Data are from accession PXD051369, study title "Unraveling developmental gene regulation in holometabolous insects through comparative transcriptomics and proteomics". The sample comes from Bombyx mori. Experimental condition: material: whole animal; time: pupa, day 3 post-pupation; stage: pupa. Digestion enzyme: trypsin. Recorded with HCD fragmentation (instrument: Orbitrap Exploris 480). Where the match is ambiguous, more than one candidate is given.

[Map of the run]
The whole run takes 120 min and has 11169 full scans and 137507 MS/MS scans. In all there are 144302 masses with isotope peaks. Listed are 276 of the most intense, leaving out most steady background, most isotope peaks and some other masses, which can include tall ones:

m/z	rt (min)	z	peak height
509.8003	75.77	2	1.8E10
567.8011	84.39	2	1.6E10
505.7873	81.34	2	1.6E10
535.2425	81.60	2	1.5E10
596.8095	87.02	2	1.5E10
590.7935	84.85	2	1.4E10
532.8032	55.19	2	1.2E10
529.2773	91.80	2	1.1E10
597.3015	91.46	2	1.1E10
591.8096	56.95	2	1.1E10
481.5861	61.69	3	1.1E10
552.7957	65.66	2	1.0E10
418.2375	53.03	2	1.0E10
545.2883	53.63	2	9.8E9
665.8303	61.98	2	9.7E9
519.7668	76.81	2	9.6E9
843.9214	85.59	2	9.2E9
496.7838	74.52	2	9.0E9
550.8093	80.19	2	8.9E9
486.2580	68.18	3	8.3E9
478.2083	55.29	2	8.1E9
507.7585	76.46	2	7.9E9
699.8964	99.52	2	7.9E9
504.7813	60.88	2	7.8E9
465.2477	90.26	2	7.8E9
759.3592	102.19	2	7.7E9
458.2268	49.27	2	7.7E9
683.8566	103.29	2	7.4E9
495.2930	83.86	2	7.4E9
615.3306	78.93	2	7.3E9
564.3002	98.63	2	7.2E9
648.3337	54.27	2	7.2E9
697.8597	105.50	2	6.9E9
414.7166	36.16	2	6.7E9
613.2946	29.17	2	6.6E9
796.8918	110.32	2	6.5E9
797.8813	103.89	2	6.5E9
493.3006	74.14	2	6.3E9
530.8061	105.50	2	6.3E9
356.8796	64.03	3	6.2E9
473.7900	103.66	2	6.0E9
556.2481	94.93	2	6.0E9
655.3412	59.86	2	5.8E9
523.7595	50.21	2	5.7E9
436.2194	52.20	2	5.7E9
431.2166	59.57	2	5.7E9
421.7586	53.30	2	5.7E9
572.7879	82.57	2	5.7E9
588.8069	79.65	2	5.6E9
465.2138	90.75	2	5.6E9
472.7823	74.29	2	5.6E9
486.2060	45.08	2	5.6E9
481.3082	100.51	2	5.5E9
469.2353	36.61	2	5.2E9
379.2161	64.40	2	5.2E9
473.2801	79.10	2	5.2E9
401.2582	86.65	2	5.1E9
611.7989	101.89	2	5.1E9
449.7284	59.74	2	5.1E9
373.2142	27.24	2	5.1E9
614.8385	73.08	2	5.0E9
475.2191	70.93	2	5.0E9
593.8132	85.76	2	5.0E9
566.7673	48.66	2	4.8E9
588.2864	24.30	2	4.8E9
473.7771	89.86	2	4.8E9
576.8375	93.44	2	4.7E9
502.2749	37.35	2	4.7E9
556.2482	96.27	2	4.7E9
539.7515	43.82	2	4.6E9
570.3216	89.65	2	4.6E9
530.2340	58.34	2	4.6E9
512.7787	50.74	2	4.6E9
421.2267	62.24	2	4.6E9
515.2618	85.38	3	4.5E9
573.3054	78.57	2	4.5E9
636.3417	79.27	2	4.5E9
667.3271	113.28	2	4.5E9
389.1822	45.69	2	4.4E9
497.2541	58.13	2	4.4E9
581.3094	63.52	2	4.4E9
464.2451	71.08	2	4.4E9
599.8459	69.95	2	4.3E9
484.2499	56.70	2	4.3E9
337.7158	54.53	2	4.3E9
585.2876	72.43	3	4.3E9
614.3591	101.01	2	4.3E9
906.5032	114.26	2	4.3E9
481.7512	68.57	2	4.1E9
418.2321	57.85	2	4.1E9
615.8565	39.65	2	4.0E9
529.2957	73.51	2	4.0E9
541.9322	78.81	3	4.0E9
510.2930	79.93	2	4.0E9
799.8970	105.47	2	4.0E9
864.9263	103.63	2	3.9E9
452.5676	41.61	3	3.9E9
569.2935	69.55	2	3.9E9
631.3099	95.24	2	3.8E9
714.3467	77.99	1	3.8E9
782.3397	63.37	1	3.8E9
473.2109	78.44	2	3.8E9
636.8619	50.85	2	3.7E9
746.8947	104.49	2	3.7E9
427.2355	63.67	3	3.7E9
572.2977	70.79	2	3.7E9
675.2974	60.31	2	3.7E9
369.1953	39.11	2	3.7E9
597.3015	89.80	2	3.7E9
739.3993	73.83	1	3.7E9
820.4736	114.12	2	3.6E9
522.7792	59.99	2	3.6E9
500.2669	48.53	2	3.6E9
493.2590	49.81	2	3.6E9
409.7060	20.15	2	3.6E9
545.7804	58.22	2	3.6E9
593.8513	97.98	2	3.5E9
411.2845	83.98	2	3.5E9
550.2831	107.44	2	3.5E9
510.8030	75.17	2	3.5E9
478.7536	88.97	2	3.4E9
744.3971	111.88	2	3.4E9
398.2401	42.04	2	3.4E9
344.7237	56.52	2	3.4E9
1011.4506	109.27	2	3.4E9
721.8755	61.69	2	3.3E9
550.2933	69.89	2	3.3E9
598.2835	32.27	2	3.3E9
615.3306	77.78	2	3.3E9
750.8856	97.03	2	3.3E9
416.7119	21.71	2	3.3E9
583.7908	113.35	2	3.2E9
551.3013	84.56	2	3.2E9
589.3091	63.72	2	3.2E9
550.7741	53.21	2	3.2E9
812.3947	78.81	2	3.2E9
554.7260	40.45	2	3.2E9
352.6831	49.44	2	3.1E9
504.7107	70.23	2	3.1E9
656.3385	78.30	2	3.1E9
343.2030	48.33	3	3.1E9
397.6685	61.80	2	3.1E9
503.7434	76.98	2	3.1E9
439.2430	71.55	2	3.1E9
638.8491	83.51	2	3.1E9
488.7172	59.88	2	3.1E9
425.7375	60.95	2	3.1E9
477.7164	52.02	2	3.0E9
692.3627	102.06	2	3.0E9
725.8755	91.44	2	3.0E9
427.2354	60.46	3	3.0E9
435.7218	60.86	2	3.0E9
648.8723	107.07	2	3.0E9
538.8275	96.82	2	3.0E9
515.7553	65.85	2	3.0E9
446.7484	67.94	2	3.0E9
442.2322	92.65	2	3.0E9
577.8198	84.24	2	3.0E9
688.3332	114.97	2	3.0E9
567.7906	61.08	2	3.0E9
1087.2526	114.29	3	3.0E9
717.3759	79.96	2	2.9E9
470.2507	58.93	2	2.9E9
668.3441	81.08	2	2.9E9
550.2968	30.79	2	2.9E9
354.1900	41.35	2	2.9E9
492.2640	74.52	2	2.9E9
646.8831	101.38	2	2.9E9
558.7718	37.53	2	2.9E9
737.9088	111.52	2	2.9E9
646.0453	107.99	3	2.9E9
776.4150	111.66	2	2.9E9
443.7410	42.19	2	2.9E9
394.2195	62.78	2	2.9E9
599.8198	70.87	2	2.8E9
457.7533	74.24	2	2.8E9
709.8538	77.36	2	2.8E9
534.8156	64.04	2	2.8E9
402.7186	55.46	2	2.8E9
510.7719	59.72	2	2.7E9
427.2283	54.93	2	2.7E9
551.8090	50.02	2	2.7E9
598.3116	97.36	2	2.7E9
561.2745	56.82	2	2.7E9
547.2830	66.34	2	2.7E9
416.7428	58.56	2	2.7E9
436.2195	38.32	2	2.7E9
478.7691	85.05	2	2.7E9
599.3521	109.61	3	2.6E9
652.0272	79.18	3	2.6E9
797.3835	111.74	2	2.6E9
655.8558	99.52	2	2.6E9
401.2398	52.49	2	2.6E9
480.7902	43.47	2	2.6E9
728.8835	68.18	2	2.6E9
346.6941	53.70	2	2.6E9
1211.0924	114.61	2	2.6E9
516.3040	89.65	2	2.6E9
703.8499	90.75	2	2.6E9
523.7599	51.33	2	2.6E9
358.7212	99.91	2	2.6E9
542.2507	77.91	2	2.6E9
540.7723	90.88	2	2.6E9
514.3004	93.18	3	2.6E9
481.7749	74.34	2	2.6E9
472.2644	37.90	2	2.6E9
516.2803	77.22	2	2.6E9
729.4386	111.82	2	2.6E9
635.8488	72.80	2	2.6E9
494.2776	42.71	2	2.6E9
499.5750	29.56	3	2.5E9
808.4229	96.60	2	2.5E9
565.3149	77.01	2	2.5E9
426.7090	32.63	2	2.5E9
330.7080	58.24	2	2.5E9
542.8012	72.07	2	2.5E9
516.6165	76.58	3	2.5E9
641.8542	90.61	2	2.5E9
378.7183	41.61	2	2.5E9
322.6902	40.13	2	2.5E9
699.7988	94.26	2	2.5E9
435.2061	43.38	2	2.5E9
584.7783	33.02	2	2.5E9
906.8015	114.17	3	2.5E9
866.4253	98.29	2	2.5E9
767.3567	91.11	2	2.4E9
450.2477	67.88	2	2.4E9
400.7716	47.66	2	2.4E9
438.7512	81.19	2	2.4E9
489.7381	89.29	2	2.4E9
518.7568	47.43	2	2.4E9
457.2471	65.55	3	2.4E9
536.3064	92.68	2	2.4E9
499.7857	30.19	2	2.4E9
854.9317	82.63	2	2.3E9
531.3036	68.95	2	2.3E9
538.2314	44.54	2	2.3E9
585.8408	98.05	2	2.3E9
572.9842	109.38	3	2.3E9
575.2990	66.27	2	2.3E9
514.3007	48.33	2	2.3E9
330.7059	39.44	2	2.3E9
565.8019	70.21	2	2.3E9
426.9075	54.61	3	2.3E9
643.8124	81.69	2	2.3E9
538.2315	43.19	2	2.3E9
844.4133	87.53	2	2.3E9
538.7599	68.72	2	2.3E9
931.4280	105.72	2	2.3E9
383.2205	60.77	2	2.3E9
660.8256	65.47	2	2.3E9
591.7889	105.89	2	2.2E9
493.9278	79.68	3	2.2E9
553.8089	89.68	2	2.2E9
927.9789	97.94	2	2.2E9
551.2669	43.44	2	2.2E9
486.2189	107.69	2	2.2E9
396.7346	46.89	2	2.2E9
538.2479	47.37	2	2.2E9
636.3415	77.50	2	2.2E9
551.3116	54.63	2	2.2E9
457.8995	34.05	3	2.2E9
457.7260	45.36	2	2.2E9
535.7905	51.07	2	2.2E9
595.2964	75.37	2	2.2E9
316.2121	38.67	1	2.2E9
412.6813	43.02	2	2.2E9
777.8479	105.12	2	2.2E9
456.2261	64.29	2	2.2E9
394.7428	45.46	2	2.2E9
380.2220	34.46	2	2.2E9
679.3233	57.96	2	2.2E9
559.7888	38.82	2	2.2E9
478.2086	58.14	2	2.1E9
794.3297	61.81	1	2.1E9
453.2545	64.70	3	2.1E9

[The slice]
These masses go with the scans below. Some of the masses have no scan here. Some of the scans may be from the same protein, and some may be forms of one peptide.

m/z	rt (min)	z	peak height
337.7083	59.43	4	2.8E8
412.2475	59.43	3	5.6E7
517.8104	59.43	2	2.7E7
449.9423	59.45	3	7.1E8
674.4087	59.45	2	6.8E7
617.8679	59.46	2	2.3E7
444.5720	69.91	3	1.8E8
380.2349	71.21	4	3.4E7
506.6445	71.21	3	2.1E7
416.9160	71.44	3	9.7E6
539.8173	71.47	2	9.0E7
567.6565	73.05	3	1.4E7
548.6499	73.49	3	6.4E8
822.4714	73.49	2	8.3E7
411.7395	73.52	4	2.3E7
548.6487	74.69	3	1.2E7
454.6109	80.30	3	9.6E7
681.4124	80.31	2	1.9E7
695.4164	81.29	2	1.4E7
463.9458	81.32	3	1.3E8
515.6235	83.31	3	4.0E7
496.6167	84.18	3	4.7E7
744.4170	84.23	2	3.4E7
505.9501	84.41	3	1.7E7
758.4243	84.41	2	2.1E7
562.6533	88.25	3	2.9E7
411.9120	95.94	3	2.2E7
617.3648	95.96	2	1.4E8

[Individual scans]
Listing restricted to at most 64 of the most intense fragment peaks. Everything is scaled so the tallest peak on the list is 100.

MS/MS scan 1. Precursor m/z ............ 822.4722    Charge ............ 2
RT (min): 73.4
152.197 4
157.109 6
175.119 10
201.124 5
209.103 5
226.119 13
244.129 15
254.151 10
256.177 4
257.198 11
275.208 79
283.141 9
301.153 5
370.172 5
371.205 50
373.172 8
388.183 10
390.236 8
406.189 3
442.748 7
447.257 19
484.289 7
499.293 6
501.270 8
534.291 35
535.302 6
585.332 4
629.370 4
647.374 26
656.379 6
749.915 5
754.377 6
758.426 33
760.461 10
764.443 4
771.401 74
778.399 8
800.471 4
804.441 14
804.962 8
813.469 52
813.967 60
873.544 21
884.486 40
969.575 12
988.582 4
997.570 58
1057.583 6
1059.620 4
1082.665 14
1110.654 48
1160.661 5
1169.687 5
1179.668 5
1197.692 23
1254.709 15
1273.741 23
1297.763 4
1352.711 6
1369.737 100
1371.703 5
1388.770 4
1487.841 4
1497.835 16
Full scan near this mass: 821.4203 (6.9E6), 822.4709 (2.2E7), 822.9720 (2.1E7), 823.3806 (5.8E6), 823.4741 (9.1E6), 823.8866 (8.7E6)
Leading candidate: RVDITADIILSGDKK
ID confidence: firm, 99%
From: Apolipophorins (A0A8R2AHC4)
Peaks accounted for: 201.124 -> internal LS, 244.129 -> internal DK, 256.177 -> b2, 257.198 -> y2-H2O, 275.208 -> y2, 301.153 -> internal GDK, 371.205 -> b3, 373.172 -> internal LSGD, 388.183 -> internal SGDK, 390.236 -> y3, 442.748 -> b8^2+, 447.257 -> y4, 484.289 -> b4, 499.293 -> b9^2+, 534.291 -> y5, 585.332 -> b5, 629.370 -> y6-H2O, 647.374 -> y6, 656.379 -> b6, 754.377 -> b7-NH3, 760.461 -> y7, 771.401 -> b7, 813.469 -> precursor-H2O^2+, 813.967 -> precursor-NH3^2+, 873.544 -> y8, 884.486 -> b8, 969.575 -> a9, 997.570 -> b9, 1082.665 -> a10, 1110.654 -> b10, 1160.661 -> y11, 1169.687 -> a11, 1179.668 -> b11-H2O, 1197.692 -> b11, 1254.709 -> b12, 1273.741 -> y12, 1352.711 -> b13-NH3, 1369.737 -> b13, 1388.770 -> y13, 1487.841 -> y14, 1497.835 -> b14

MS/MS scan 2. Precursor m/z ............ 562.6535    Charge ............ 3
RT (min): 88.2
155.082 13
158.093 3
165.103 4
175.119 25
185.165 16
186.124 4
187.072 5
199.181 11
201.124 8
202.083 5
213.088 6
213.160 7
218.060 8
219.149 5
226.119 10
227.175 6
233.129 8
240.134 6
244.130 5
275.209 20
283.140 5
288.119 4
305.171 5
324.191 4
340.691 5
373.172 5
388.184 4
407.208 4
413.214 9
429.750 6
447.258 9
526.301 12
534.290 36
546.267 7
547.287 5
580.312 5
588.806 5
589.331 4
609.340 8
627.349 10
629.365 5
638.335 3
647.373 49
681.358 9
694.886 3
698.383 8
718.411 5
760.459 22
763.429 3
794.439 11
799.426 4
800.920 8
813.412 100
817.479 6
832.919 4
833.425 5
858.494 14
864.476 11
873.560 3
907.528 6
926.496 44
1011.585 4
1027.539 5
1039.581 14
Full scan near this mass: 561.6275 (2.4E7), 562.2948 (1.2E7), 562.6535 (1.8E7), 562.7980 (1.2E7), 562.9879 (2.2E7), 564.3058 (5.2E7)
Relative to scan 1, the neutral mass is about 42.01 Da heavier. Recurring here: scan 1's y2, y4, y5, y6 and y7. Moved by the same mass: scan 1's b3 to 413.214, b4 to 526.301, b5 to 627.349, b6 to 698.383, b7 to 813.412.
Leading candidate: [+42.0106]-RVDITADIILSGDKK
ID confidence: fair, 70%
From: Apolipophorins (A0A8R2AHC4), if the peptide is right
Peaks accounted for: 187.072 -> internal AD, 199.181 -> internal II-CO, 201.124 -> internal LS, 227.175 -> internal II, 244.130 -> internal DK, 275.209 -> y2, 288.119 -> internal TAD, 305.171 -> b5-H2O^2+, 324.191 -> y6^2+, 340.691 -> b6-H2O^2+, 373.172 -> internal LSGD, 388.184 -> internal SGDK, 407.208 -> b7^2+, 413.214 -> b3, 447.258 -> y4, 526.301 -> b4, 534.290 -> y5, 609.340 -> b5-H2O, 627.349 -> b5, 629.365 -> y6-H2O, 647.373 -> y6, 681.358 -> b6-NH3, 694.886 -> y13^2+, 698.383 -> b6, 760.459 -> y7, 813.412 -> b7, 926.496 -> b8, 1011.585 -> a9, 1039.581 -> b9

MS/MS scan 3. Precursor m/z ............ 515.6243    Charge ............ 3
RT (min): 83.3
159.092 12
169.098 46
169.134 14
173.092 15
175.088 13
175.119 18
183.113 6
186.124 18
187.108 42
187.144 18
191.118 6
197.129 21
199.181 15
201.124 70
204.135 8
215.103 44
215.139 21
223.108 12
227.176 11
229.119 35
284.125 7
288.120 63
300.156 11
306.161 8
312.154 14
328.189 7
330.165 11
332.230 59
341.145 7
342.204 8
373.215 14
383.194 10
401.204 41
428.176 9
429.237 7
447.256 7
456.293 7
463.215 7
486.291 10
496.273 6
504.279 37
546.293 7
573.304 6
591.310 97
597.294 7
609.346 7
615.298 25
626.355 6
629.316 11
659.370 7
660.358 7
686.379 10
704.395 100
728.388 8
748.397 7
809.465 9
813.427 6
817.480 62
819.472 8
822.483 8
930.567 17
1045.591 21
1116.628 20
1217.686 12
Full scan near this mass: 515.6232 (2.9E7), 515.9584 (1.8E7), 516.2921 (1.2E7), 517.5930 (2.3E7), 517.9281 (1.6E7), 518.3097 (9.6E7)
Leading candidate: VDITADIILSGDKK[+57.0215]
ID confidence: fair, 65%
Other contenders: VDITADIILSGDK[+57.0215]K [speculative, 10%]
Same sequence; the site is what is uncertain.
From: Apolipophorins (A0A8R2AHC4), if the peptide is right
Peaks accounted for, assuming the first: 173.092 -> internal TA, 183.113 -> internal LS-H2O, 186.124 -> y1-H2O, 187.108 -> a2, 187.144 -> internal IT-CO, 197.129 -> internal IT-H2O, 199.181 -> internal II-CO, 201.124 -> internal LS, 204.135 -> y1, 215.103 -> b2, 215.139 -> internal IT, 227.176 -> internal II, 229.119 -> internal DI, 288.120 -> internal TAD, 300.156 -> internal ADI, 312.154 -> internal DIT-H2O, 328.189 -> b3, 330.165 -> internal DIT, 332.230 -> y2, 342.204 -> internal DII, 401.204 -> internal DITA, 429.237 -> b4, 447.256 -> y3, 504.279 -> y4, 573.304 -> y5-H2O, 591.310 -> y5, 597.294 -> b6-H2O, 609.346 -> y11^2+, 615.298 -> b6, 686.379 -> y6-H2O, 704.395 -> y6, 728.388 -> b7, 817.480 -> y7, 930.567 -> y8, 1045.591 -> y9, 1116.628 -> y10, 1217.686 -> y11

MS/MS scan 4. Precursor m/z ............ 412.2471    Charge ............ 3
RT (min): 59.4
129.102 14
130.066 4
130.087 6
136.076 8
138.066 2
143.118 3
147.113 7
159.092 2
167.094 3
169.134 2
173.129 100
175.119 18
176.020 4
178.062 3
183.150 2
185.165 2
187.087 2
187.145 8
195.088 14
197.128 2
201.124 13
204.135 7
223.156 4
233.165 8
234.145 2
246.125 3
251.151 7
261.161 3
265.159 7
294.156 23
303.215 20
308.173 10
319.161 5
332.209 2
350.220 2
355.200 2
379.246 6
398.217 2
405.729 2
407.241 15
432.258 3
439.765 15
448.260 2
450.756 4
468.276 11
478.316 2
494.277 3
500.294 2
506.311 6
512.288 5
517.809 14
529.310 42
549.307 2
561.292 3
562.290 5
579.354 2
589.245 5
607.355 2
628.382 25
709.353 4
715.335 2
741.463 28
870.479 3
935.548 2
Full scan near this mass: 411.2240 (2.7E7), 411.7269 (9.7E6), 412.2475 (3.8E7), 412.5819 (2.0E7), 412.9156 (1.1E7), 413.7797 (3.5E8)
Leading candidate: SIVGHLVPEKR
ID confidence: firm, 99%
From: Apolipophorins (A0A8R2AHC4)
Peaks accounted for: 167.094 -> internal GH-CO, 169.134 -> internal VP-CO, 173.129 -> a2, 175.119 -> y1, 195.088 -> internal GH, 197.128 -> internal VP, 201.124 -> b2, 223.156 -> internal HL-CO, 251.151 -> internal HL, 265.159 -> y4^2+, 294.156 -> internal VGH, 303.215 -> y2, 308.173 -> internal GHL, 350.220 -> internal HLV, 355.200 -> internal PEK, 407.241 -> internal IVGH, 432.258 -> y3, 439.765 -> y7^2+, 468.276 -> y8^2+, 494.277 -> b5, 512.288 -> y4-NH3, 517.809 -> y9^2+, 529.310 -> y4, 607.355 -> b6, 628.382 -> y5, 741.463 -> y6, 935.548 -> y8

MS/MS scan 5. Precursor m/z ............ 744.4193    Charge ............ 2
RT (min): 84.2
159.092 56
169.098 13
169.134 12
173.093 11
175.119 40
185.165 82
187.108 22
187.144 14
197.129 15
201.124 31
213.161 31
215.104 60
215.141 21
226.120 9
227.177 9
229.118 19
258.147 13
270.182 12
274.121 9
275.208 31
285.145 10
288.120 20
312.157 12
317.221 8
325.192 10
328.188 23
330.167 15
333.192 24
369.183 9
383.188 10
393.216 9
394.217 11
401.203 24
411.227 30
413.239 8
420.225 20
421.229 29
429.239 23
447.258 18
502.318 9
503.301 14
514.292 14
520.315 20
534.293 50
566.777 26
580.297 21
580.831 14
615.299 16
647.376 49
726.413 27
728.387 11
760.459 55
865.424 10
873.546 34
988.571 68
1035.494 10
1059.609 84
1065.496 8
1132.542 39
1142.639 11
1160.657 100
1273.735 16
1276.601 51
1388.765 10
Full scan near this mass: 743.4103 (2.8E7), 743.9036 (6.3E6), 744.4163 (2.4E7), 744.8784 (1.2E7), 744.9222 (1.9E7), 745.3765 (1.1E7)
Compared with scan 1, the neutral mass is about 156.11 Da lighter. Shared peaks include that scan's y4, y5, y6, y7, y8, y11, y12 and y13. Shifted by that mass: scan 1's b3 to 215.104 (b2 here), b4 to 328.188 (b3 here), b7 to 615.299 (b6 here), b8 to 728.387 (b7 here).
Leading candidate: VDITADIILSGDKK
ID confidence: firm, 99%
From: Apolipophorins (A0A8R2AHC4)
Peaks accounted for: 173.093 -> internal TA, 187.108 -> a2, 187.144 -> internal IT-CO, 197.129 -> internal IT-H2O, 201.124 -> internal LS, 215.104 -> b2, 215.141 -> internal IT, 227.177 -> internal II, 229.118 -> internal DI, 258.147 -> internal LSG, 275.208 -> y2, 288.120 -> internal TAD, 312.157 -> internal DIT-H2O, 328.188 -> b3, 330.167 -> internal DIT, 401.203 -> internal DITA, 411.227 -> b4-H2O, 413.239 -> internal ADII, 429.239 -> b4, 447.258 -> y4, 534.293 -> y5, 580.831 -> y11^2+, 615.299 -> b6, 647.376 -> y6, 728.387 -> b7, 760.459 -> y7, 873.546 -> y8, 988.571 -> y9, 1059.609 -> y10, 1142.639 -> y11-H2O, 1160.657 -> y11, 1273.735 -> y12, 1388.765 -> y13

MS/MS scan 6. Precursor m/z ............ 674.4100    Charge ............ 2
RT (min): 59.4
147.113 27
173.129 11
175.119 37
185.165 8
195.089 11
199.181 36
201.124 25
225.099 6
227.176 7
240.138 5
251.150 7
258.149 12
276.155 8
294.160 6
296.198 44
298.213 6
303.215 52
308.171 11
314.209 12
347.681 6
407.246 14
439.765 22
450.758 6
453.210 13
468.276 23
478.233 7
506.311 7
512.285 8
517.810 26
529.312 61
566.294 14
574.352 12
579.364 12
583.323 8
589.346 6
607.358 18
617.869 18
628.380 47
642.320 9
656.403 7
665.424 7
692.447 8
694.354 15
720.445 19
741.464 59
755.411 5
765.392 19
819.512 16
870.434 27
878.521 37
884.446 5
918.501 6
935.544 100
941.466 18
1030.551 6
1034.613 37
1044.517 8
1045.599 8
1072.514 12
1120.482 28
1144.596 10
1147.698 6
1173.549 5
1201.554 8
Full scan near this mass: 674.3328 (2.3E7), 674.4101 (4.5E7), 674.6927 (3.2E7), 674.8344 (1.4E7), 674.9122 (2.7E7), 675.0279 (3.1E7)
Against scan 4, the neutral mass is about 113.09 Da heavier. The two peak together, so the shorter may have broken off the longer in the ion source. Recurring here: scan 4's y2, y4, y5, y6, y7^2+, y8, y8^2+ and y9^2+. Shifted by that mass: scan 4's b2 to 314.209 (b3 here), b5 to 607.358 (b6 here), b6 to 720.445 (b7 here).
Leading candidate: LSIVGHLVPEKR
ID confidence: firm, 99%
From: Apolipophorins (A0A8R2AHC4)
Peaks accounted for: 173.129 -> a2, 175.119 -> y1, 195.089 -> internal GH, 201.124 -> b2, 251.150 -> internal HL, 296.198 -> b3-H2O, 303.215 -> y2, 308.171 -> internal GHL, 314.209 -> b3, 439.765 -> y7^2+, 468.276 -> y8^2+, 512.285 -> y4-NH3, 517.810 -> y9^2+, 529.312 -> y4, 574.352 -> y10^2+, 579.364 -> a6, 589.346 -> b6-H2O, 607.358 -> b6, 617.869 -> y11^2+, 628.380 -> y5, 692.447 -> a7, 720.445 -> b7, 741.464 -> y6, 819.512 -> b8, 878.521 -> y7, 935.544 -> y8, 1034.613 -> y9, 1045.599 -> b10, 1147.698 -> y10
Likely interfering peptide: HSLDLQALNEQQEQLKK (3+), giving 147.113 -> y1, 225.099 -> b2, 453.210 -> b4, 566.294 -> b5, 694.354 -> b6, 765.392 -> b7, 1030.551 -> y8, 1144.596 -> y9

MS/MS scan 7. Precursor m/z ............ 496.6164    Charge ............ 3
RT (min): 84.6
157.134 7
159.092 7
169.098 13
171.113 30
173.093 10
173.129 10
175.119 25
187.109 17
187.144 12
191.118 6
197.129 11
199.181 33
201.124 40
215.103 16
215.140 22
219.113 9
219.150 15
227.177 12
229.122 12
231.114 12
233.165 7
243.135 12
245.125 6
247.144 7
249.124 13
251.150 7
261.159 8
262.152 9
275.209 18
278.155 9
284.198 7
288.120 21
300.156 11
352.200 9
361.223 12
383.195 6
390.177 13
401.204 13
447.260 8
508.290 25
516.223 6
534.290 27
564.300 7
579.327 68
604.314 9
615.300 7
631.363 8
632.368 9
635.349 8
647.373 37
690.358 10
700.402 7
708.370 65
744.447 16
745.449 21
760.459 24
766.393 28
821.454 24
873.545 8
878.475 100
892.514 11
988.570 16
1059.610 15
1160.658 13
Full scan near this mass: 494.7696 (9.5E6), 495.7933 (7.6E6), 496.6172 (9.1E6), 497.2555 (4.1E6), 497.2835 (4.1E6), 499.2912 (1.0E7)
Same neutral mass as scan 5, in a different charge state and at about the same time. The peaks in common include that scan's y4, y5, y6, y7, y8, y9, y10 and y11.
Leading candidate: VDITADIILSGDKK
ID confidence: firm, 99%
From: Apolipophorins (A0A8R2AHC4)
Peaks accounted for: 187.109 -> a2, 215.103 -> b2, 275.209 -> y2, 447.260 -> y4, 534.290 -> y5, 615.300 -> b6, 647.373 -> y6, 760.459 -> y7, 873.545 -> y8, 988.570 -> y9, 1059.610 -> y10, 1160.658 -> y11

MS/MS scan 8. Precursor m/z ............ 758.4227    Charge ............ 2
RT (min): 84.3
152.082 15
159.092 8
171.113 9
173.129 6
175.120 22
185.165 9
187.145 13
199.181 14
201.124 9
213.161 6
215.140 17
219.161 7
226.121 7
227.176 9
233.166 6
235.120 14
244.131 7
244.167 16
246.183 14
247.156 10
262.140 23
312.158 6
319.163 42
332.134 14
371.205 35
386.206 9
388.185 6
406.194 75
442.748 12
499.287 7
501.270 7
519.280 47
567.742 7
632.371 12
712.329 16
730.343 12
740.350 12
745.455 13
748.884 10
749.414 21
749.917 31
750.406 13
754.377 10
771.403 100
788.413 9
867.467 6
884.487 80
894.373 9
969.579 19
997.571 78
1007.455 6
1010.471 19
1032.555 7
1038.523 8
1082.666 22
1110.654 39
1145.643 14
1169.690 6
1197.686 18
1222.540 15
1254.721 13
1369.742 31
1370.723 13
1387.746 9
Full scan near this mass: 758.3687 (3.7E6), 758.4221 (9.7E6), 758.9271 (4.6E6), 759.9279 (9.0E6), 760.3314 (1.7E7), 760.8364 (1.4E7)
Against scan 1, the neutral mass is about 128.10 Da lighter. Recurring here: that scan's b8, b8^2+, b9, b9^2+, b10, b11, b12 and b13. Shifted by that mass: scan 1's y3 to 262.140 (y2 here), y4 to 319.163 (y3 here), y5 to 406.194 (y4 here), y6 to 519.280 (y5 here), y7 to 632.371 (y6 here).
Leading candidate: RVDITADIILSGDK
ID confidence: firm, 99%
From: Apolipophorins (A0A8R2AHC4)
Peaks accounted for: 173.129 -> internal LS-CO, 187.145 -> internal IT-CO, 199.181 -> internal II-CO, 201.124 -> internal LS, 215.140 -> internal IT, 227.176 -> internal II, 244.131 -> y2-H2O, 262.140 -> y2, 319.163 -> y3, 371.205 -> b3, 386.206 -> b7^2+, 388.185 -> y4-H2O, 406.194 -> y4, 442.748 -> b8^2+, 499.287 -> b9^2+, 501.270 -> y5-H2O, 519.280 -> y5, 632.371 -> y6, 745.455 -> y7, 749.414 -> precursor-H2O^2+, 749.917 -> precursor-NH3^2+, 754.377 -> b7-NH3, 771.403 -> b7, 867.467 -> b8-NH3, 884.487 -> b8, 969.579 -> a9, 997.571 -> b9, 1032.555 -> y10, 1082.666 -> a10, 1110.654 -> b10, 1145.643 -> y11, 1169.690 -> a11, 1197.686 -> b11, 1254.721 -> b12, 1369.742 -> b13

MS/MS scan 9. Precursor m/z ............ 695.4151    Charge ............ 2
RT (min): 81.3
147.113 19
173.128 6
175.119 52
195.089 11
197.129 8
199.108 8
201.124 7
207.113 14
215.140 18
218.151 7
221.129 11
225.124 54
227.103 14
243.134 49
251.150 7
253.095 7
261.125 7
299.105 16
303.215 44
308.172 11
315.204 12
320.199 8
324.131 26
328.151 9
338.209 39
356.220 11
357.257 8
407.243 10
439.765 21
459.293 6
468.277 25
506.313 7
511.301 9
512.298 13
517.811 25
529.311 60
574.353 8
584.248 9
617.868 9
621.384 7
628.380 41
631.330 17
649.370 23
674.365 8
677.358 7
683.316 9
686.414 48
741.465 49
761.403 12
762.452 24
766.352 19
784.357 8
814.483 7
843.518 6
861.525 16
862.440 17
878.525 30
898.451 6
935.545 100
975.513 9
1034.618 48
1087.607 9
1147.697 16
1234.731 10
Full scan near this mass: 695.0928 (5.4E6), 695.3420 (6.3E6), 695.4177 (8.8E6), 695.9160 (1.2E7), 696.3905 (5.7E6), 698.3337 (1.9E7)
Compared with scan 6, the neutral mass is about 42.01 Da heavier. Recurring here: scan 6's y7^2+, y8, y8^2+, y9, y9^2+, y10, y10^2+ and y11^2+. Moved by the same mass: that scan's b2 to 243.134, b3 to 356.220, b6 to 649.370, b7 to 762.452, b8 to 861.525.
Leading candidate: [+42.0106]-LSIVGHLVPEKR
ID confidence: good, 85%
From: Apolipophorins (A0A8R2AHC4)
Peaks accounted for: 173.128 -> internal SI-CO, 175.119 -> y1, 195.089 -> internal GH, 197.129 -> internal VP, 199.108 -> internal PE-CO, 201.124 -> internal SI, 215.140 -> a2, 225.124 -> b2-H2O, 227.103 -> internal PE, 243.134 -> b2, 251.150 -> internal HL, 303.215 -> y2, 308.172 -> internal GHL, 338.209 -> b3-H2O, 356.220 -> b3, 407.243 -> internal IVGH, 439.765 -> y7^2+, 468.277 -> y8^2+, 511.301 -> y4-H2O, 517.811 -> y9^2+, 529.311 -> y4, 574.353 -> y10^2+, 617.868 -> y11^2+, 628.380 -> y5, 649.370 -> b6, 686.414 -> precursor-H2O^2+, 741.465 -> y6, 762.452 -> b7, 843.518 -> b8-H2O, 861.525 -> b8, 878.525 -> y7, 935.545 -> y8, 1034.618 -> y9, 1147.697 -> y10, 1234.731 -> y11

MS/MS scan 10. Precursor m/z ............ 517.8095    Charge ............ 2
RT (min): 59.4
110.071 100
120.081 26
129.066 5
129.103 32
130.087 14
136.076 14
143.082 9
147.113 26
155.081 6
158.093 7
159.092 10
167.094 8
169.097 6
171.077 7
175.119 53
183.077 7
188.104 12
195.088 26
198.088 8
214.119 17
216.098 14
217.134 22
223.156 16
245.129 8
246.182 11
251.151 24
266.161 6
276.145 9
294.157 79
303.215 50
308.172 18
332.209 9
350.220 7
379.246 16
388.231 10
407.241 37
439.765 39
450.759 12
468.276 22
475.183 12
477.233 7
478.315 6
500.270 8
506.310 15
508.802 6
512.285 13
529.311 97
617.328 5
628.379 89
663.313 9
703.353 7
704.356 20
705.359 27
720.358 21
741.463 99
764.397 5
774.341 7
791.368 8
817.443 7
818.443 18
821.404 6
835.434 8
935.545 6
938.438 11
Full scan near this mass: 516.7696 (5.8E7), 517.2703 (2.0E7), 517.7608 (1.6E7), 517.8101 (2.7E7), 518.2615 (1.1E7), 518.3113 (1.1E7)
Against scan 4, the neutral mass is about 200.12 Da lighter. The two peak together, so the shorter may have broken off the longer in the ion source. Recurring here: scan 4's y1, y2, y4, y5, y6, y7^2+, y8 and y8^2+. Moved by the same mass: scan 4's b5 to 294.157 (b3 here), b6 to 407.241 (b4 here).
Leading candidate: VGHLVPEKR
ID confidence: firm, 99%
From: Apolipophorins (A0A8R2AHC4)
Peaks accounted for: 110.071 -> immonium H, 129.103 -> a2, 158.093 -> y1-NH3, 167.094 -> internal GH-CO, 175.119 -> y1, 195.088 -> internal GH, 223.156 -> internal HL-CO, 251.151 -> internal HL, 266.161 -> a3, 276.145 -> b3-H2O, 294.157 -> b3, 303.215 -> y2, 308.172 -> internal GHL, 350.220 -> internal HLV, 379.246 -> a4, 407.241 -> b4, 439.765 -> y7^2+, 468.276 -> y8^2+, 478.315 -> a5, 506.310 -> b5, 508.802 -> precursor-H2O^2+, 512.285 -> y4-NH3, 529.311 -> y4, 628.379 -> y5, 741.463 -> y6, 935.545 -> y8

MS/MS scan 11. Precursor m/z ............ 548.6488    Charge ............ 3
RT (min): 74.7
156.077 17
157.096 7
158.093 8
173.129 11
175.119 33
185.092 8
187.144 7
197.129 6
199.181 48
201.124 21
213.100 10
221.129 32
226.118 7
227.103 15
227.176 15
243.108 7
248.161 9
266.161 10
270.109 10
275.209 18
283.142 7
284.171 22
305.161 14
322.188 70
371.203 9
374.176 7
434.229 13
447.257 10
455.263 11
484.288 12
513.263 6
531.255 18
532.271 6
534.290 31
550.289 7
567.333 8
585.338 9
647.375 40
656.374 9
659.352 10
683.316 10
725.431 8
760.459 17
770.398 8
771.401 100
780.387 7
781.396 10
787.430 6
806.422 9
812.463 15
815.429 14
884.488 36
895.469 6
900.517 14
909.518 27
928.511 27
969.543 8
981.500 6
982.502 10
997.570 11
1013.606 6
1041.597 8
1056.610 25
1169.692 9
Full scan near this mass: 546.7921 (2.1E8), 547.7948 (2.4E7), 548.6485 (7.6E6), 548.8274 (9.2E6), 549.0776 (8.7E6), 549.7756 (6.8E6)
Same neutral mass as scan 1, at another charge. The peaks in common include scan 1's b7, b8, b9, y2, y4, y5, y6 and y7.
Leading candidate: RVDITADIILSGDKK
ID confidence: firm, 99%
From: Apolipophorins (A0A8R2AHC4)
Peaks accounted for: 275.209 -> y2, 284.171 -> b5-H2O^2+, 371.203 -> b3, 434.229 -> b8-NH3^2+, 447.257 -> y4, 484.288 -> b4, 534.290 -> y5, 585.338 -> b5, 647.375 -> y6, 656.374 -> b6, 760.459 -> y7, 771.401 -> b7, 884.488 -> b8, 997.570 -> b9, 1041.597 -> y10-H2O

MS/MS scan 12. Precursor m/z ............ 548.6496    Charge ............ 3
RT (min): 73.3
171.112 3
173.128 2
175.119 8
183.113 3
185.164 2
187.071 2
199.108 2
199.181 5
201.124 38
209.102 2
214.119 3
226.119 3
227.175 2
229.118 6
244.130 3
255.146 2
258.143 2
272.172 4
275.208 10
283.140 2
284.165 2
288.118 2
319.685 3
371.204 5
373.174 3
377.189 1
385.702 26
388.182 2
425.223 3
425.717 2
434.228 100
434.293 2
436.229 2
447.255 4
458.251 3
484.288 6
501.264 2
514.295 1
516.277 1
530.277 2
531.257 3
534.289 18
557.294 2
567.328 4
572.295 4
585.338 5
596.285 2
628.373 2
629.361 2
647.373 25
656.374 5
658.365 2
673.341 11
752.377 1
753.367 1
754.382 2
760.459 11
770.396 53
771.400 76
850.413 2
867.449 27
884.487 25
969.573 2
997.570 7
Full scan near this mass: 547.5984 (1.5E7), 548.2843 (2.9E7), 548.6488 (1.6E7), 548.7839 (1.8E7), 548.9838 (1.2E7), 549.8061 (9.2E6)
Same precursor as scan 11. The peaks in common include scan 11's b7, b8, b9, y2, y4, y5, y6 and y7.
Leading candidate: RVDITADIILSGDKK
ID confidence: firm, 99%
From: Apolipophorins (A0A8R2AHC4)
Peaks accounted for: 173.128 -> internal LS-CO, 183.113 -> internal LS-H2O, 187.071 -> internal AD, 199.181 -> internal II-CO, 201.124 -> internal LS, 227.175 -> internal II, 244.130 -> internal DK, 275.208 -> y2, 284.165 -> b5-H2O^2+, 288.118 -> internal TAD, 319.685 -> b6-H2O^2+, 371.204 -> b3, 373.174 -> internal LSGD, 388.182 -> internal SGDK, 434.228 -> b8-NH3^2+, 447.255 -> y4, 484.288 -> b4, 516.277 -> y5-H2O, 534.289 -> y5, 567.328 -> b5-H2O, 585.338 -> b5, 628.373 -> y12-H2O^2+, 629.361 -> y6-H2O, 647.373 -> y6, 656.374 -> b6, 754.382 -> b7-NH3, 760.459 -> y7, 771.400 -> b7, 884.487 -> b8, 969.573 -> a9, 997.570 -> b9
Likely interfering peptide: DLPPTNWPR (2+), giving 175.119 -> y1, 229.118 -> b2, 272.172 -> y2, 458.251 -> y3, 572.295 -> y4, 673.341 -> y5, 770.396 -> y6, 867.449 -> y7

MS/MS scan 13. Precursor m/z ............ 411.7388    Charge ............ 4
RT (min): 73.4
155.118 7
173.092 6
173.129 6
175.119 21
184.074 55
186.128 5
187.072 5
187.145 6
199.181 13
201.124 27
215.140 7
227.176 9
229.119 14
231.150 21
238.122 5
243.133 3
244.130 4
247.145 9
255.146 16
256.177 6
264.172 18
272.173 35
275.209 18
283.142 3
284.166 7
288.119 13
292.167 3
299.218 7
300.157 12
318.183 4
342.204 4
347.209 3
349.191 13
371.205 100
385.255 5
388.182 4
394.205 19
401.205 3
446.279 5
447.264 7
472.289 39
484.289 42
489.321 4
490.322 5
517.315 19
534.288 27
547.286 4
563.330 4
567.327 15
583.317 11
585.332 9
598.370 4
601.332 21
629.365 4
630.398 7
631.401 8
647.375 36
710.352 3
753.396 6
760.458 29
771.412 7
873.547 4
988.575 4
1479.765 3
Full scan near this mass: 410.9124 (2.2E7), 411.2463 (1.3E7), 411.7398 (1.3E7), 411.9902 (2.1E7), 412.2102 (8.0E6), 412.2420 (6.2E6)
Same neutral mass as scan 12, at another charge and at about the same time. Recurring here: scan 12's b4, b5, b7, y2, y4, y5, y6 and y7.
Leading candidate: RVDITADIILSGDKK
ID confidence: firm, 99%
From: Apolipophorins (A0A8R2AHC4)
Peaks accounted for: 256.177 -> b2, 275.209 -> y2, 284.166 -> b5-H2O^2+, 288.119 -> internal TAD, 300.157 -> internal ADI, 342.204 -> internal DII, 371.205 -> b3, 388.182 -> internal SGDK, 401.205 -> internal DITA, 447.264 -> y4, 484.289 -> b4, 534.288 -> y5, 567.327 -> b5-H2O, 585.332 -> b5, 629.365 -> y6-H2O, 647.375 -> y6, 753.396 -> b7-H2O, 760.458 -> y7, 771.412 -> b7, 873.547 -> y8, 988.575 -> y9

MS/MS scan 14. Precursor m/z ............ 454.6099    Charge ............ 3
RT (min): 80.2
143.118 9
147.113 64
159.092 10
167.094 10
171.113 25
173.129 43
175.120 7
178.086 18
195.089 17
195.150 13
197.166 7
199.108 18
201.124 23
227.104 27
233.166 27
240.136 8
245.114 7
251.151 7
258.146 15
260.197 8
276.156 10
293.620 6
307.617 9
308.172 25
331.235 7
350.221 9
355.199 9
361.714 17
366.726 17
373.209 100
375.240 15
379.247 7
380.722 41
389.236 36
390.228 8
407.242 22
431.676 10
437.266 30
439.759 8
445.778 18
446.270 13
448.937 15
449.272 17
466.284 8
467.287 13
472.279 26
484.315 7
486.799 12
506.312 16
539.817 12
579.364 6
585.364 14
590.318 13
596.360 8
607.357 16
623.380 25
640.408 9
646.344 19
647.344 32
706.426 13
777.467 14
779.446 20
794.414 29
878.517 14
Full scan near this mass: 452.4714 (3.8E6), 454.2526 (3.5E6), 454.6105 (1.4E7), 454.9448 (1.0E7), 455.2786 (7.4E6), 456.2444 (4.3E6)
Leading candidate: [+42.0106]-KLSIVGHLVPEK
ID confidence: good, 90%
From: Apolipophorins (A0A8R2AHC4)
Peaks accounted for: 143.118 -> a1, 147.113 -> y1, 167.094 -> internal GH-CO, 171.113 -> b1, 173.129 -> internal LS-CO, 195.089 -> internal GH, 199.108 -> internal PE-CO, 201.124 -> internal LS, 227.104 -> internal PE, 251.151 -> internal HL, 258.146 -> y2-H2O, 276.156 -> y2, 308.172 -> internal GHL, 350.221 -> internal HLV, 355.199 -> y3-H2O, 361.714 -> y6^2+, 373.209 -> y3, 380.722 -> b7-NH3^2+, 389.236 -> b7^2+, 390.228 -> y7^2+, 407.242 -> internal IVGH, 437.266 -> b8-NH3^2+, 439.759 -> y8^2+, 445.778 -> b8^2+, 448.937 -> precursor-NH3^3+, 449.272 -> precursor-NH3^3+ M+1, 467.287 -> b4-NH3, 472.279 -> y4, 484.315 -> b4, 486.799 -> b9-NH3^2+, 539.817 -> y10^2+, 585.364 -> y5, 596.360 -> y11^2+, 623.380 -> b6-NH3, 640.408 -> b6, 777.467 -> b7, 779.446 -> y7, 878.517 -> y8

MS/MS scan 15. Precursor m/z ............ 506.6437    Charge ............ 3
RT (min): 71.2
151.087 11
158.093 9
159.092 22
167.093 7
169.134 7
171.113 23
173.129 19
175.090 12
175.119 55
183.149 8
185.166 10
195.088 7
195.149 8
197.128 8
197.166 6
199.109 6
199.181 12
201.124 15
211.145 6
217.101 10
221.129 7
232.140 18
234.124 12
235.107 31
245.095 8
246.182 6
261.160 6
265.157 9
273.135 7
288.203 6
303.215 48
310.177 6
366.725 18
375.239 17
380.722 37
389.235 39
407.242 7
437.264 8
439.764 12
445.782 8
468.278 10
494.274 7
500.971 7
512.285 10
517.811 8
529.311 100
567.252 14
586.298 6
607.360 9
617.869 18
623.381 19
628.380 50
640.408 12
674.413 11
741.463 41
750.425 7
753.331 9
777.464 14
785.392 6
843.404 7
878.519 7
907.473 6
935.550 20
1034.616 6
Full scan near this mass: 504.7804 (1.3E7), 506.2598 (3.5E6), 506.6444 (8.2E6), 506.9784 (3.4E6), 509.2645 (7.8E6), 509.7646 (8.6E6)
Compared with scan 9, the neutral mass is about 128.09 Da heavier. The peaks in common include that scan's y6, y7, y7^2+, y8, y8^2+, y9, y9^2+ and y11^2+. Shifted by that mass: scan 9's b6 to 777.464 (b7 here).
Leading candidate: [+42.0106]-KLSIVGHLVPEKR
ID confidence: good, 90%
From: Apolipophorins (A0A8R2AHC4)
Peaks accounted for: 158.093 -> y1-NH3, 167.093 -> internal GH-CO, 169.134 -> internal VP-CO, 171.113 -> b1, 173.129 -> internal LS-CO, 175.119 -> y1, 195.088 -> internal GH, 197.128 -> internal VP, 201.124 -> internal LS, 265.157 -> y4^2+, 303.215 -> y2, 380.722 -> b7-NH3^2+, 389.235 -> b7^2+, 407.242 -> internal IVGH, 437.264 -> b8-NH3^2+, 439.764 -> y7^2+, 445.782 -> b8^2+, 468.278 -> y8^2+, 500.971 -> precursor-NH3^3+, 512.285 -> y4-NH3, 517.811 -> y9^2+, 529.311 -> y4, 617.869 -> y11^2+, 623.381 -> b6-NH3, 628.380 -> y5, 640.408 -> b6, 674.413 -> y12^2+, 741.463 -> y6, 777.464 -> b7, 878.519 -> y7, 935.550 -> y8, 1034.616 -> y9

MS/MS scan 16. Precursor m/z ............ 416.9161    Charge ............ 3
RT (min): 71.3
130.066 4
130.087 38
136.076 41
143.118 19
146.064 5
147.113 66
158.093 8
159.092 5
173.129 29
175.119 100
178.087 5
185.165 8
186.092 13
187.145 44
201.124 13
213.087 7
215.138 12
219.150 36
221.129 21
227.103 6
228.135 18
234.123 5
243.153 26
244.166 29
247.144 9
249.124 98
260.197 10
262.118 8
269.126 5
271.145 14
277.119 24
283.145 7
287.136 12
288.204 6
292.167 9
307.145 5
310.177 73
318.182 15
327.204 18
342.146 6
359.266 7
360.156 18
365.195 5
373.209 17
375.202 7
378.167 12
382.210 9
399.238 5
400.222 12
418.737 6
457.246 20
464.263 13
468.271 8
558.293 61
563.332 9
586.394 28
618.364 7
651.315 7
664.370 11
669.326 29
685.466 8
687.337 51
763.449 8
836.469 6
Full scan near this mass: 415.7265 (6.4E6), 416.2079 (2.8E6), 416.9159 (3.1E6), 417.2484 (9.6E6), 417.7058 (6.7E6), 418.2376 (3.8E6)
Against scan 6, the neutral mass is about 99.08 Da lighter. Recurring here: that scan's b2. Moved by the same mass, divided by the ion's charge: that scan's y8 to 836.469 (y7 here), y8^2+ to 418.737 (y7^2+ here), y9^2+ to 468.271 (y8^2+ here).
Leading candidate: LSIVGH[+57.0215]LVPEK
ID confidence: fair, 70%
From: Apolipophorins (A0A8R2AHC4), if the peptide is right
Peaks accounted for: 130.087 -> y1-NH3, 147.113 -> y1, 173.129 -> a2, 201.124 -> b2, 373.209 -> y3, 418.737 -> y7^2+, 468.271 -> y8^2+, 836.469 -> y7

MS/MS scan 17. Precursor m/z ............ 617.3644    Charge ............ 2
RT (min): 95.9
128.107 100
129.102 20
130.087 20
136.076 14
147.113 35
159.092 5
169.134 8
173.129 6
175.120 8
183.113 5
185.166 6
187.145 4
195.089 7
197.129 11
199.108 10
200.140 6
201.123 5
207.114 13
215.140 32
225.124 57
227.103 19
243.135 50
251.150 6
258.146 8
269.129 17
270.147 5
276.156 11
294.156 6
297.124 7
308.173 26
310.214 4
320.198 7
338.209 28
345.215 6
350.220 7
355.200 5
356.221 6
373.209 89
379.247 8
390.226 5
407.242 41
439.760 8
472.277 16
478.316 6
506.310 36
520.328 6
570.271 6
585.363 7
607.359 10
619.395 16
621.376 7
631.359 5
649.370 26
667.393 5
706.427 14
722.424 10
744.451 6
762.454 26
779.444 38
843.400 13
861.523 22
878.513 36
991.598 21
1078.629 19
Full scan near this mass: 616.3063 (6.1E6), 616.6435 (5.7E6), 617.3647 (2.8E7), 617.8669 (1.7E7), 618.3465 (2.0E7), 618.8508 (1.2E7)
Compared with scan 14, the neutral mass is about 128.09 Da lighter. Recurring here: that scan's y2, y3, y4, y5, y7, y7^2+, y8 and y8^2+. Shifted by that mass: scan 14's b4 to 356.221 (b3 here), b7 to 649.370 (b6 here).
Leading candidate: [+42.0106]-LSIVGHLVPEK
ID confidence: good, 85%
From: Apolipophorins (A0A8R2AHC4)
Peaks accounted for: 128.107 -> a1, 129.102 -> y1-H2O, 130.087 -> y1-NH3, 147.113 -> y1, 169.134 -> internal VP-CO, 173.129 -> internal SI-CO, 183.113 -> internal SI-H2O, 195.089 -> internal GH, 197.129 -> internal VP, 199.108 -> internal PE-CO, 201.123 -> internal SI, 215.140 -> a2, 225.124 -> b2-H2O, 227.103 -> internal PE, 243.135 -> b2, 251.150 -> internal HL, 258.146 -> y2-H2O, 276.156 -> y2, 294.156 -> internal VGH, 308.173 -> internal GHL, 310.214 -> internal LVP, 338.209 -> b3-H2O, 350.220 -> internal HLV, 355.200 -> y3-H2O, 356.221 -> b3, 373.209 -> y3, 390.226 -> y7^2+, 407.242 -> internal IVGH, 439.760 -> y8^2+, 472.277 -> y4, 585.363 -> y5, 621.376 -> a6, 631.359 -> b6-H2O, 649.370 -> b6, 722.424 -> y6, 762.454 -> b7, 779.444 -> y7, 861.523 -> b8, 878.513 -> y8, 991.598 -> y9, 1078.629 -> y10

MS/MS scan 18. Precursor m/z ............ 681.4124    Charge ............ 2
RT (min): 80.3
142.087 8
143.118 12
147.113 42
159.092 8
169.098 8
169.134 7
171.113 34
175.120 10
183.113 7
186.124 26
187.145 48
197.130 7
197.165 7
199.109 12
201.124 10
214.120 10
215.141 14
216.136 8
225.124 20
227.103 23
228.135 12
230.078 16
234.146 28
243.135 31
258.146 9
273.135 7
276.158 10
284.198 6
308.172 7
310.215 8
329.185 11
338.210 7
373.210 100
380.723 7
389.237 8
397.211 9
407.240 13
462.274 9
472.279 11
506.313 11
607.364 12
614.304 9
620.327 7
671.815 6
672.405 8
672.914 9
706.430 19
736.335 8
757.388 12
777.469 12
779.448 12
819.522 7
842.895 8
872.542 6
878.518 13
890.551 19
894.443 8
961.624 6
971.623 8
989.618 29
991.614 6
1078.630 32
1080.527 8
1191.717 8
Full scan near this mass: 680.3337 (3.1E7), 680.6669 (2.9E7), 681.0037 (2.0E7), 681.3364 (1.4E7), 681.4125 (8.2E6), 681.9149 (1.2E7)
Same neutral mass as scan 14, at another charge and at about the same time. Shared peaks include that scan's b7, b7^2+, y1, y2, y3, y4, y7 and y8.
Leading candidate: [+42.0106]-KLSIVGHLVPEK
ID confidence: good, 90%
From: Apolipophorins (A0A8R2AHC4)
Peaks accounted for: 143.118 -> a1, 147.113 -> y1, 169.134 -> internal VP-CO, 171.113 -> b1, 183.113 -> internal LS-H2O, 197.130 -> internal VP, 199.109 -> internal PE-CO, 201.124 -> internal LS, 227.103 -> internal PE, 258.146 -> y2-H2O, 276.158 -> y2, 284.198 -> b2, 308.172 -> internal GHL, 310.215 -> internal LVP, 373.210 -> y3, 380.723 -> b7-NH3^2+, 389.237 -> b7^2+, 407.240 -> internal IVGH, 472.279 -> y4, 672.405 -> precursor-H2O^2+, 777.469 -> b7, 779.448 -> y7, 872.542 -> b8-H2O, 878.518 -> y8, 890.551 -> b8, 961.624 -> a9, 989.618 -> b9, 1078.630 -> y10, 1191.717 -> y11

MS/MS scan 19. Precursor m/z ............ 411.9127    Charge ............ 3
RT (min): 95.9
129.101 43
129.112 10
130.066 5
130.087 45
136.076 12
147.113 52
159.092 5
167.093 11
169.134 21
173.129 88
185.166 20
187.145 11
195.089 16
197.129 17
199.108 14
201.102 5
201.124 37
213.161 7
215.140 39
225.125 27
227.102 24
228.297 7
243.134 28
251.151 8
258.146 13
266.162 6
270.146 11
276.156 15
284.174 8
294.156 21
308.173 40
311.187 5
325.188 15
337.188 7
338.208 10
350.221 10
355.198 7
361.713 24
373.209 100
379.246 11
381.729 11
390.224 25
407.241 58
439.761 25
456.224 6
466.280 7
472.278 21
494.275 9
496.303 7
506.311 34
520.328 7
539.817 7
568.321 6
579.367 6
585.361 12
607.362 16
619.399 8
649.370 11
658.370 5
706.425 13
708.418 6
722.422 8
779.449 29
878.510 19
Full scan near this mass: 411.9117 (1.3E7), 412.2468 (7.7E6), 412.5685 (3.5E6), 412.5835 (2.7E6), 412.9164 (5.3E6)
The same neutral mass as scan 17, in a different charge state and at about the same time. Shared peaks include that scan's y3, y4, y5, y6, y7, y7^2+, y8 and y8^2+.
Leading candidate: [+42.0106]-LSIVGHLVPEK
ID confidence: good, 85%
From: Apolipophorins (A0A8R2AHC4)
Peaks accounted for: 129.101 -> y1-H2O, 130.066 -> y2-NH3^2+, 130.087 -> y1-NH3, 147.113 -> y1, 167.093 -> internal GH-CO, 169.134 -> internal VP-CO, 173.129 -> internal SI-CO, 185.166 -> internal IV-CO, 195.089 -> internal GH, 197.129 -> internal VP, 199.108 -> internal PE-CO, 201.124 -> internal SI, 213.161 -> internal IV, 215.140 -> a2, 225.125 -> b2-H2O, 227.102 -> internal PE, 243.134 -> b2, 251.151 -> internal HL, 258.146 -> y2-H2O, 276.156 -> y2, 294.156 -> internal VGH, 308.173 -> internal GHL, 325.188 -> b6^2+, 338.208 -> b3-H2O, 350.221 -> internal HLV, 355.198 -> y3-H2O, 361.713 -> y6^2+, 373.209 -> y3, 381.729 -> b7^2+, 390.224 -> y7^2+, 407.241 -> internal IVGH, 439.761 -> y8^2+, 472.278 -> y4, 496.303 -> y9^2+, 539.817 -> y10^2+, 585.361 -> y5, 649.370 -> b6, 722.422 -> y6, 779.449 -> y7, 878.510 -> y8

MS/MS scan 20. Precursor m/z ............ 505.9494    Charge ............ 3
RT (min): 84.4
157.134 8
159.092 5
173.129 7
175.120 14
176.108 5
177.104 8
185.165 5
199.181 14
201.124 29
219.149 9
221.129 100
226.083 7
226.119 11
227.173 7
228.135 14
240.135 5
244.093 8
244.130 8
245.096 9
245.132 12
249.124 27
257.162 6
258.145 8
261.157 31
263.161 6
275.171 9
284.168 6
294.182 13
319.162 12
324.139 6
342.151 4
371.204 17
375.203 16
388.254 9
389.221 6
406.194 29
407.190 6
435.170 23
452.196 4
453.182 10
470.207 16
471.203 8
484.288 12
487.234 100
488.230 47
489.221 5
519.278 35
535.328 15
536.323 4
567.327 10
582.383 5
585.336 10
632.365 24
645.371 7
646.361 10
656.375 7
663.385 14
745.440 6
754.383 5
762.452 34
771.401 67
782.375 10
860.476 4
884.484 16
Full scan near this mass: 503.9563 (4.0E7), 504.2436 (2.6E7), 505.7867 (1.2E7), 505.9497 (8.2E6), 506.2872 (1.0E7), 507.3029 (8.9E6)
The same neutral mass as scan 8, in a different charge state and at about the same time. Recurring here: that scan's b3, b7, b8, y3, y4, y5, y6 and y7.
Leading candidate: RVDITADIILSGDK
ID confidence: firm, 99%
From: Apolipophorins (A0A8R2AHC4)
Peaks accounted for: 240.135 -> internal LSG-H2O, 244.130 -> y2-H2O, 258.145 -> internal LSG, 284.168 -> b5-H2O^2+, 319.162 -> y3, 371.204 -> b3, 406.194 -> y4, 484.288 -> b4, 519.278 -> y5, 567.327 -> b5-H2O, 585.336 -> b5, 632.365 -> y6, 656.375 -> b6, 745.440 -> y7, 771.401 -> b7, 860.476 -> y8, 884.484 -> b8
Likely interfering peptide: TFVQFLQK (2+), giving 249.124 -> b2, 275.171 -> y2, 388.254 -> y3, 535.328 -> y4, 663.385 -> y5, 762.452 -> y6

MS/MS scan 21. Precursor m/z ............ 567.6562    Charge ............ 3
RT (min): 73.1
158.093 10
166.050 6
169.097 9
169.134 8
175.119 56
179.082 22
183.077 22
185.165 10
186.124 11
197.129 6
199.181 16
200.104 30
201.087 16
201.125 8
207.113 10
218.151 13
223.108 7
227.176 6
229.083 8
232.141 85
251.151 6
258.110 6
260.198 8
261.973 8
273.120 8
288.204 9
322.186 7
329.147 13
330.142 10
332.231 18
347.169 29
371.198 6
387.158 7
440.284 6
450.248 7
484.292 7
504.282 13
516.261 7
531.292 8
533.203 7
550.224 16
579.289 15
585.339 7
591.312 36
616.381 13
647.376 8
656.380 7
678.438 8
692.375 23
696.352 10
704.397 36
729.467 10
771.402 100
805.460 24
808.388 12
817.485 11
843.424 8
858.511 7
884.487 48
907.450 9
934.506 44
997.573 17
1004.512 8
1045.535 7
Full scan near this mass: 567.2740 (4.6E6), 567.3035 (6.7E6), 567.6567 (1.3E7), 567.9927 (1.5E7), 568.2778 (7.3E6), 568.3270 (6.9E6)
Relative to scan 1, the neutral mass is about 57.02 Da heavier. Shared peaks include that scan's b4, b5, b6, b7, b8 and b9. Shifted by that mass: scan 1's y2 to 332.231, y4 to 504.282, y5 to 591.312, y6 to 704.397, y7 to 817.485.
Leading candidate: RVDITADIILSGDK[+57.0215]K
ID confidence: fair, 65%
Other contenders: RVDITADIILSGDKK[+57.0215] [speculative, 10%]
Same sequence; the site is what is uncertain.
From: Apolipophorins (A0A8R2AHC4), if the peptide is right
Peaks accounted for, assuming the first: 332.231 -> y2, 484.292 -> b4, 504.282 -> y4, 585.339 -> b5, 591.312 -> y5, 656.380 -> b6, 704.397 -> y6, 771.402 -> b7, 817.485 -> y7, 884.487 -> b8, 997.573 -> b9

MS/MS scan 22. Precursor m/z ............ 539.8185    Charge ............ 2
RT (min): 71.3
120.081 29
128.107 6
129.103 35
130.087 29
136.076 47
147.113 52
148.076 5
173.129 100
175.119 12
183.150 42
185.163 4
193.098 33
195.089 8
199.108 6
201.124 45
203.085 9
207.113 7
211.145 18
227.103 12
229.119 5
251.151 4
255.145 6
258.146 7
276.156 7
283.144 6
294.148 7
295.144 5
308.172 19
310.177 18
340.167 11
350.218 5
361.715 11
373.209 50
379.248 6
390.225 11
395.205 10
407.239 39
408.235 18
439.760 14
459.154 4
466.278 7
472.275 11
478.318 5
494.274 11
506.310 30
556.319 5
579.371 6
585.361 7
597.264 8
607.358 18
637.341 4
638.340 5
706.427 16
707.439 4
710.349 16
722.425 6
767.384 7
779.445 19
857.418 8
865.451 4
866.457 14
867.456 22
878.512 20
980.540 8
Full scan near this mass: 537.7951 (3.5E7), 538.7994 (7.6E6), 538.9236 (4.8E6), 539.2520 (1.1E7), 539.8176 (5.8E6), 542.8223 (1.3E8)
Against scan 4, the neutral mass is about 156.10 Da lighter. Recurring here: that scan's b2, b5 and b6. Moved by the same mass: that scan's y2 to 147.113 (y1 here), y3 to 276.156 (y2 here), y4 to 373.209 (y3 here), y5 to 472.275 (y4 here), y6 to 585.361 (y5 here).
Leading candidate: SIVGHLVPEK
ID confidence: firm, 99%
From: Apolipophorins (A0A8R2AHC4)
Peaks accounted for: 129.103 -> y1-H2O, 130.087 -> y1-NH3, 147.113 -> y1, 173.129 -> a2, 195.089 -> internal GH, 199.108 -> internal PE-CO, 201.124 -> b2, 227.103 -> internal PE, 251.151 -> internal HL, 258.146 -> y2-H2O, 276.156 -> y2, 308.172 -> internal GHL, 350.218 -> internal HLV, 361.715 -> y6^2+, 373.209 -> y3, 390.225 -> y7^2+, 407.239 -> internal IVGH, 439.760 -> y8^2+, 466.278 -> a5, 472.275 -> y4, 494.274 -> b5, 585.361 -> y5, 607.358 -> b6, 706.427 -> b7, 722.425 -> y6, 779.445 -> y7, 878.512 -> y8

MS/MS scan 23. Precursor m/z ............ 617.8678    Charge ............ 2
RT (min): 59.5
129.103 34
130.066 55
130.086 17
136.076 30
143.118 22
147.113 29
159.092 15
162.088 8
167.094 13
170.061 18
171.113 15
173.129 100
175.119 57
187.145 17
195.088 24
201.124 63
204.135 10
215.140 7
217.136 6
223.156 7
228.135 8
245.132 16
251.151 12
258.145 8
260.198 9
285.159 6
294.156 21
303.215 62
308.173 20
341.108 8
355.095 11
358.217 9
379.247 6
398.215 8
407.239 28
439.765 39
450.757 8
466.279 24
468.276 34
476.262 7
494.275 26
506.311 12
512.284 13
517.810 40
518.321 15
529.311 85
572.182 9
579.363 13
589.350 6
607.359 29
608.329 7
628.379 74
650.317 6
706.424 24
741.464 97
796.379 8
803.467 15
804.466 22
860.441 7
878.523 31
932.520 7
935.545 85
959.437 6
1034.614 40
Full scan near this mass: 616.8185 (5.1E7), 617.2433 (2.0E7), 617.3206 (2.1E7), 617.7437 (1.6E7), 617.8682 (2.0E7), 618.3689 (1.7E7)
Same neutral mass as scan 4, at another charge and at about the same time. Shared peaks include that scan's y2, y4, y5, y6, y7^2+, y8, y8^2+ and y9^2+.
Leading candidate: SIVGHLVPEKR
ID confidence: firm, 99%
From: Apolipophorins (A0A8R2AHC4)
Peaks accounted for: 167.094 -> internal GH-CO, 173.129 -> a2, 175.119 -> y1, 195.088 -> internal GH, 201.124 -> b2, 223.156 -> internal HL-CO, 251.151 -> internal HL, 258.145 -> internal EK, 294.156 -> internal VGH, 303.215 -> y2, 308.173 -> internal GHL, 407.239 -> internal IVGH, 439.765 -> y7^2+, 466.279 -> a5, 468.276 -> y8^2+, 476.262 -> b5-H2O, 494.275 -> b5, 512.284 -> y4-NH3, 517.810 -> y9^2+, 529.311 -> y4, 579.363 -> a6, 589.350 -> b6-H2O, 607.359 -> b6, 628.379 -> y5, 706.424 -> b7, 741.464 -> y6, 878.523 -> y7, 932.520 -> b9, 935.545 -> y8, 1034.614 -> y9

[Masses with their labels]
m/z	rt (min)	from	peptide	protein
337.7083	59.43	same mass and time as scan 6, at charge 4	LSIVGHLVPEKR	Apolipophorins (A0A8R2AHC4)
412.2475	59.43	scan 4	SIVGHLVPEKR	Apolipophorins (A0A8R2AHC4)
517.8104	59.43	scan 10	VGHLVPEKR	Apolipophorins (A0A8R2AHC4)
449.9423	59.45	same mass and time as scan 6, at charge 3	LSIVGHLVPEKR	Apolipophorins (A0A8R2AHC4)
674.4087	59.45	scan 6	LSIVGHLVPEKR	Apolipophorins (A0A8R2AHC4)
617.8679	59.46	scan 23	SIVGHLVPEKR	Apolipophorins (A0A8R2AHC4)
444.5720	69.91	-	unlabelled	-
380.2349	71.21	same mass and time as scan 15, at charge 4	[+42.0106]-KLSIVGHLVPEKR	Apolipophorins (A0A8R2AHC4)
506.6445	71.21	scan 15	[+42.0106]-KLSIVGHLVPEKR	Apolipophorins (A0A8R2AHC4)
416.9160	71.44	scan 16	LSIVGH[+57.0215]LVPEK (uncertain)	Apolipophorins (A0A8R2AHC4), if the peptide is right
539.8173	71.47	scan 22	SIVGHLVPEK	Apolipophorins (A0A8R2AHC4)
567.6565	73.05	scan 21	RVDITADIILSGDK[+57.0215]K (uncertain)	Apolipophorins (A0A8R2AHC4), if the peptide is right
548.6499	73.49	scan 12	RVDITADIILSGDKK	Apolipophorins (A0A8R2AHC4)
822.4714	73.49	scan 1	RVDITADIILSGDKK	Apolipophorins (A0A8R2AHC4)
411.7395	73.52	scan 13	RVDITADIILSGDKK	Apolipophorins (A0A8R2AHC4)
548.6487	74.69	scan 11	RVDITADIILSGDKK	Apolipophorins (A0A8R2AHC4)
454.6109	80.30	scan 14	[+42.0106]-KLSIVGHLVPEK	Apolipophorins (A0A8R2AHC4)
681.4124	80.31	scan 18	[+42.0106]-KLSIVGHLVPEK	Apolipophorins (A0A8R2AHC4)
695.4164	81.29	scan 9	[+42.0106]-LSIVGHLVPEKR	Apolipophorins (A0A8R2AHC4)
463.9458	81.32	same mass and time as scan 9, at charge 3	[+42.0106]-LSIVGHLVPEKR	Apolipophorins (A0A8R2AHC4)
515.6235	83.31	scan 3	VDITADIILSGDKK[+57.0215] (uncertain)	Apolipophorins (A0A8R2AHC4), if the peptide is right
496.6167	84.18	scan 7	VDITADIILSGDKK	Apolipophorins (A0A8R2AHC4)
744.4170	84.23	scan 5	VDITADIILSGDKK	Apolipophorins (A0A8R2AHC4)
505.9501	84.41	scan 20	RVDITADIILSGDK	Apolipophorins (A0A8R2AHC4)
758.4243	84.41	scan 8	RVDITADIILSGDK	Apolipophorins (A0A8R2AHC4)
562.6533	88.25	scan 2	[+42.0106]-RVDITADIILSGDKK (uncertain)	Apolipophorins (A0A8R2AHC4), if the peptide is right
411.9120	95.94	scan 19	[+42.0106]-LSIVGHLVPEK	Apolipophorins (A0A8R2AHC4)
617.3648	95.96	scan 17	[+42.0106]-LSIVGHLVPEK	Apolipophorins (A0A8R2AHC4)

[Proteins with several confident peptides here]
- Scans 1, 4, 5, 6, 7, 8, 9, 10, 11, 12, 13, 14, 15, 17, 18, 19, 20, 22 and 23: 10 peptides of Apolipophorins (A0A8R2AHC4). These scans cover residues 2334-2360 of its 3317 residues. Scans 2, 3, 16 and 21 may belong here too.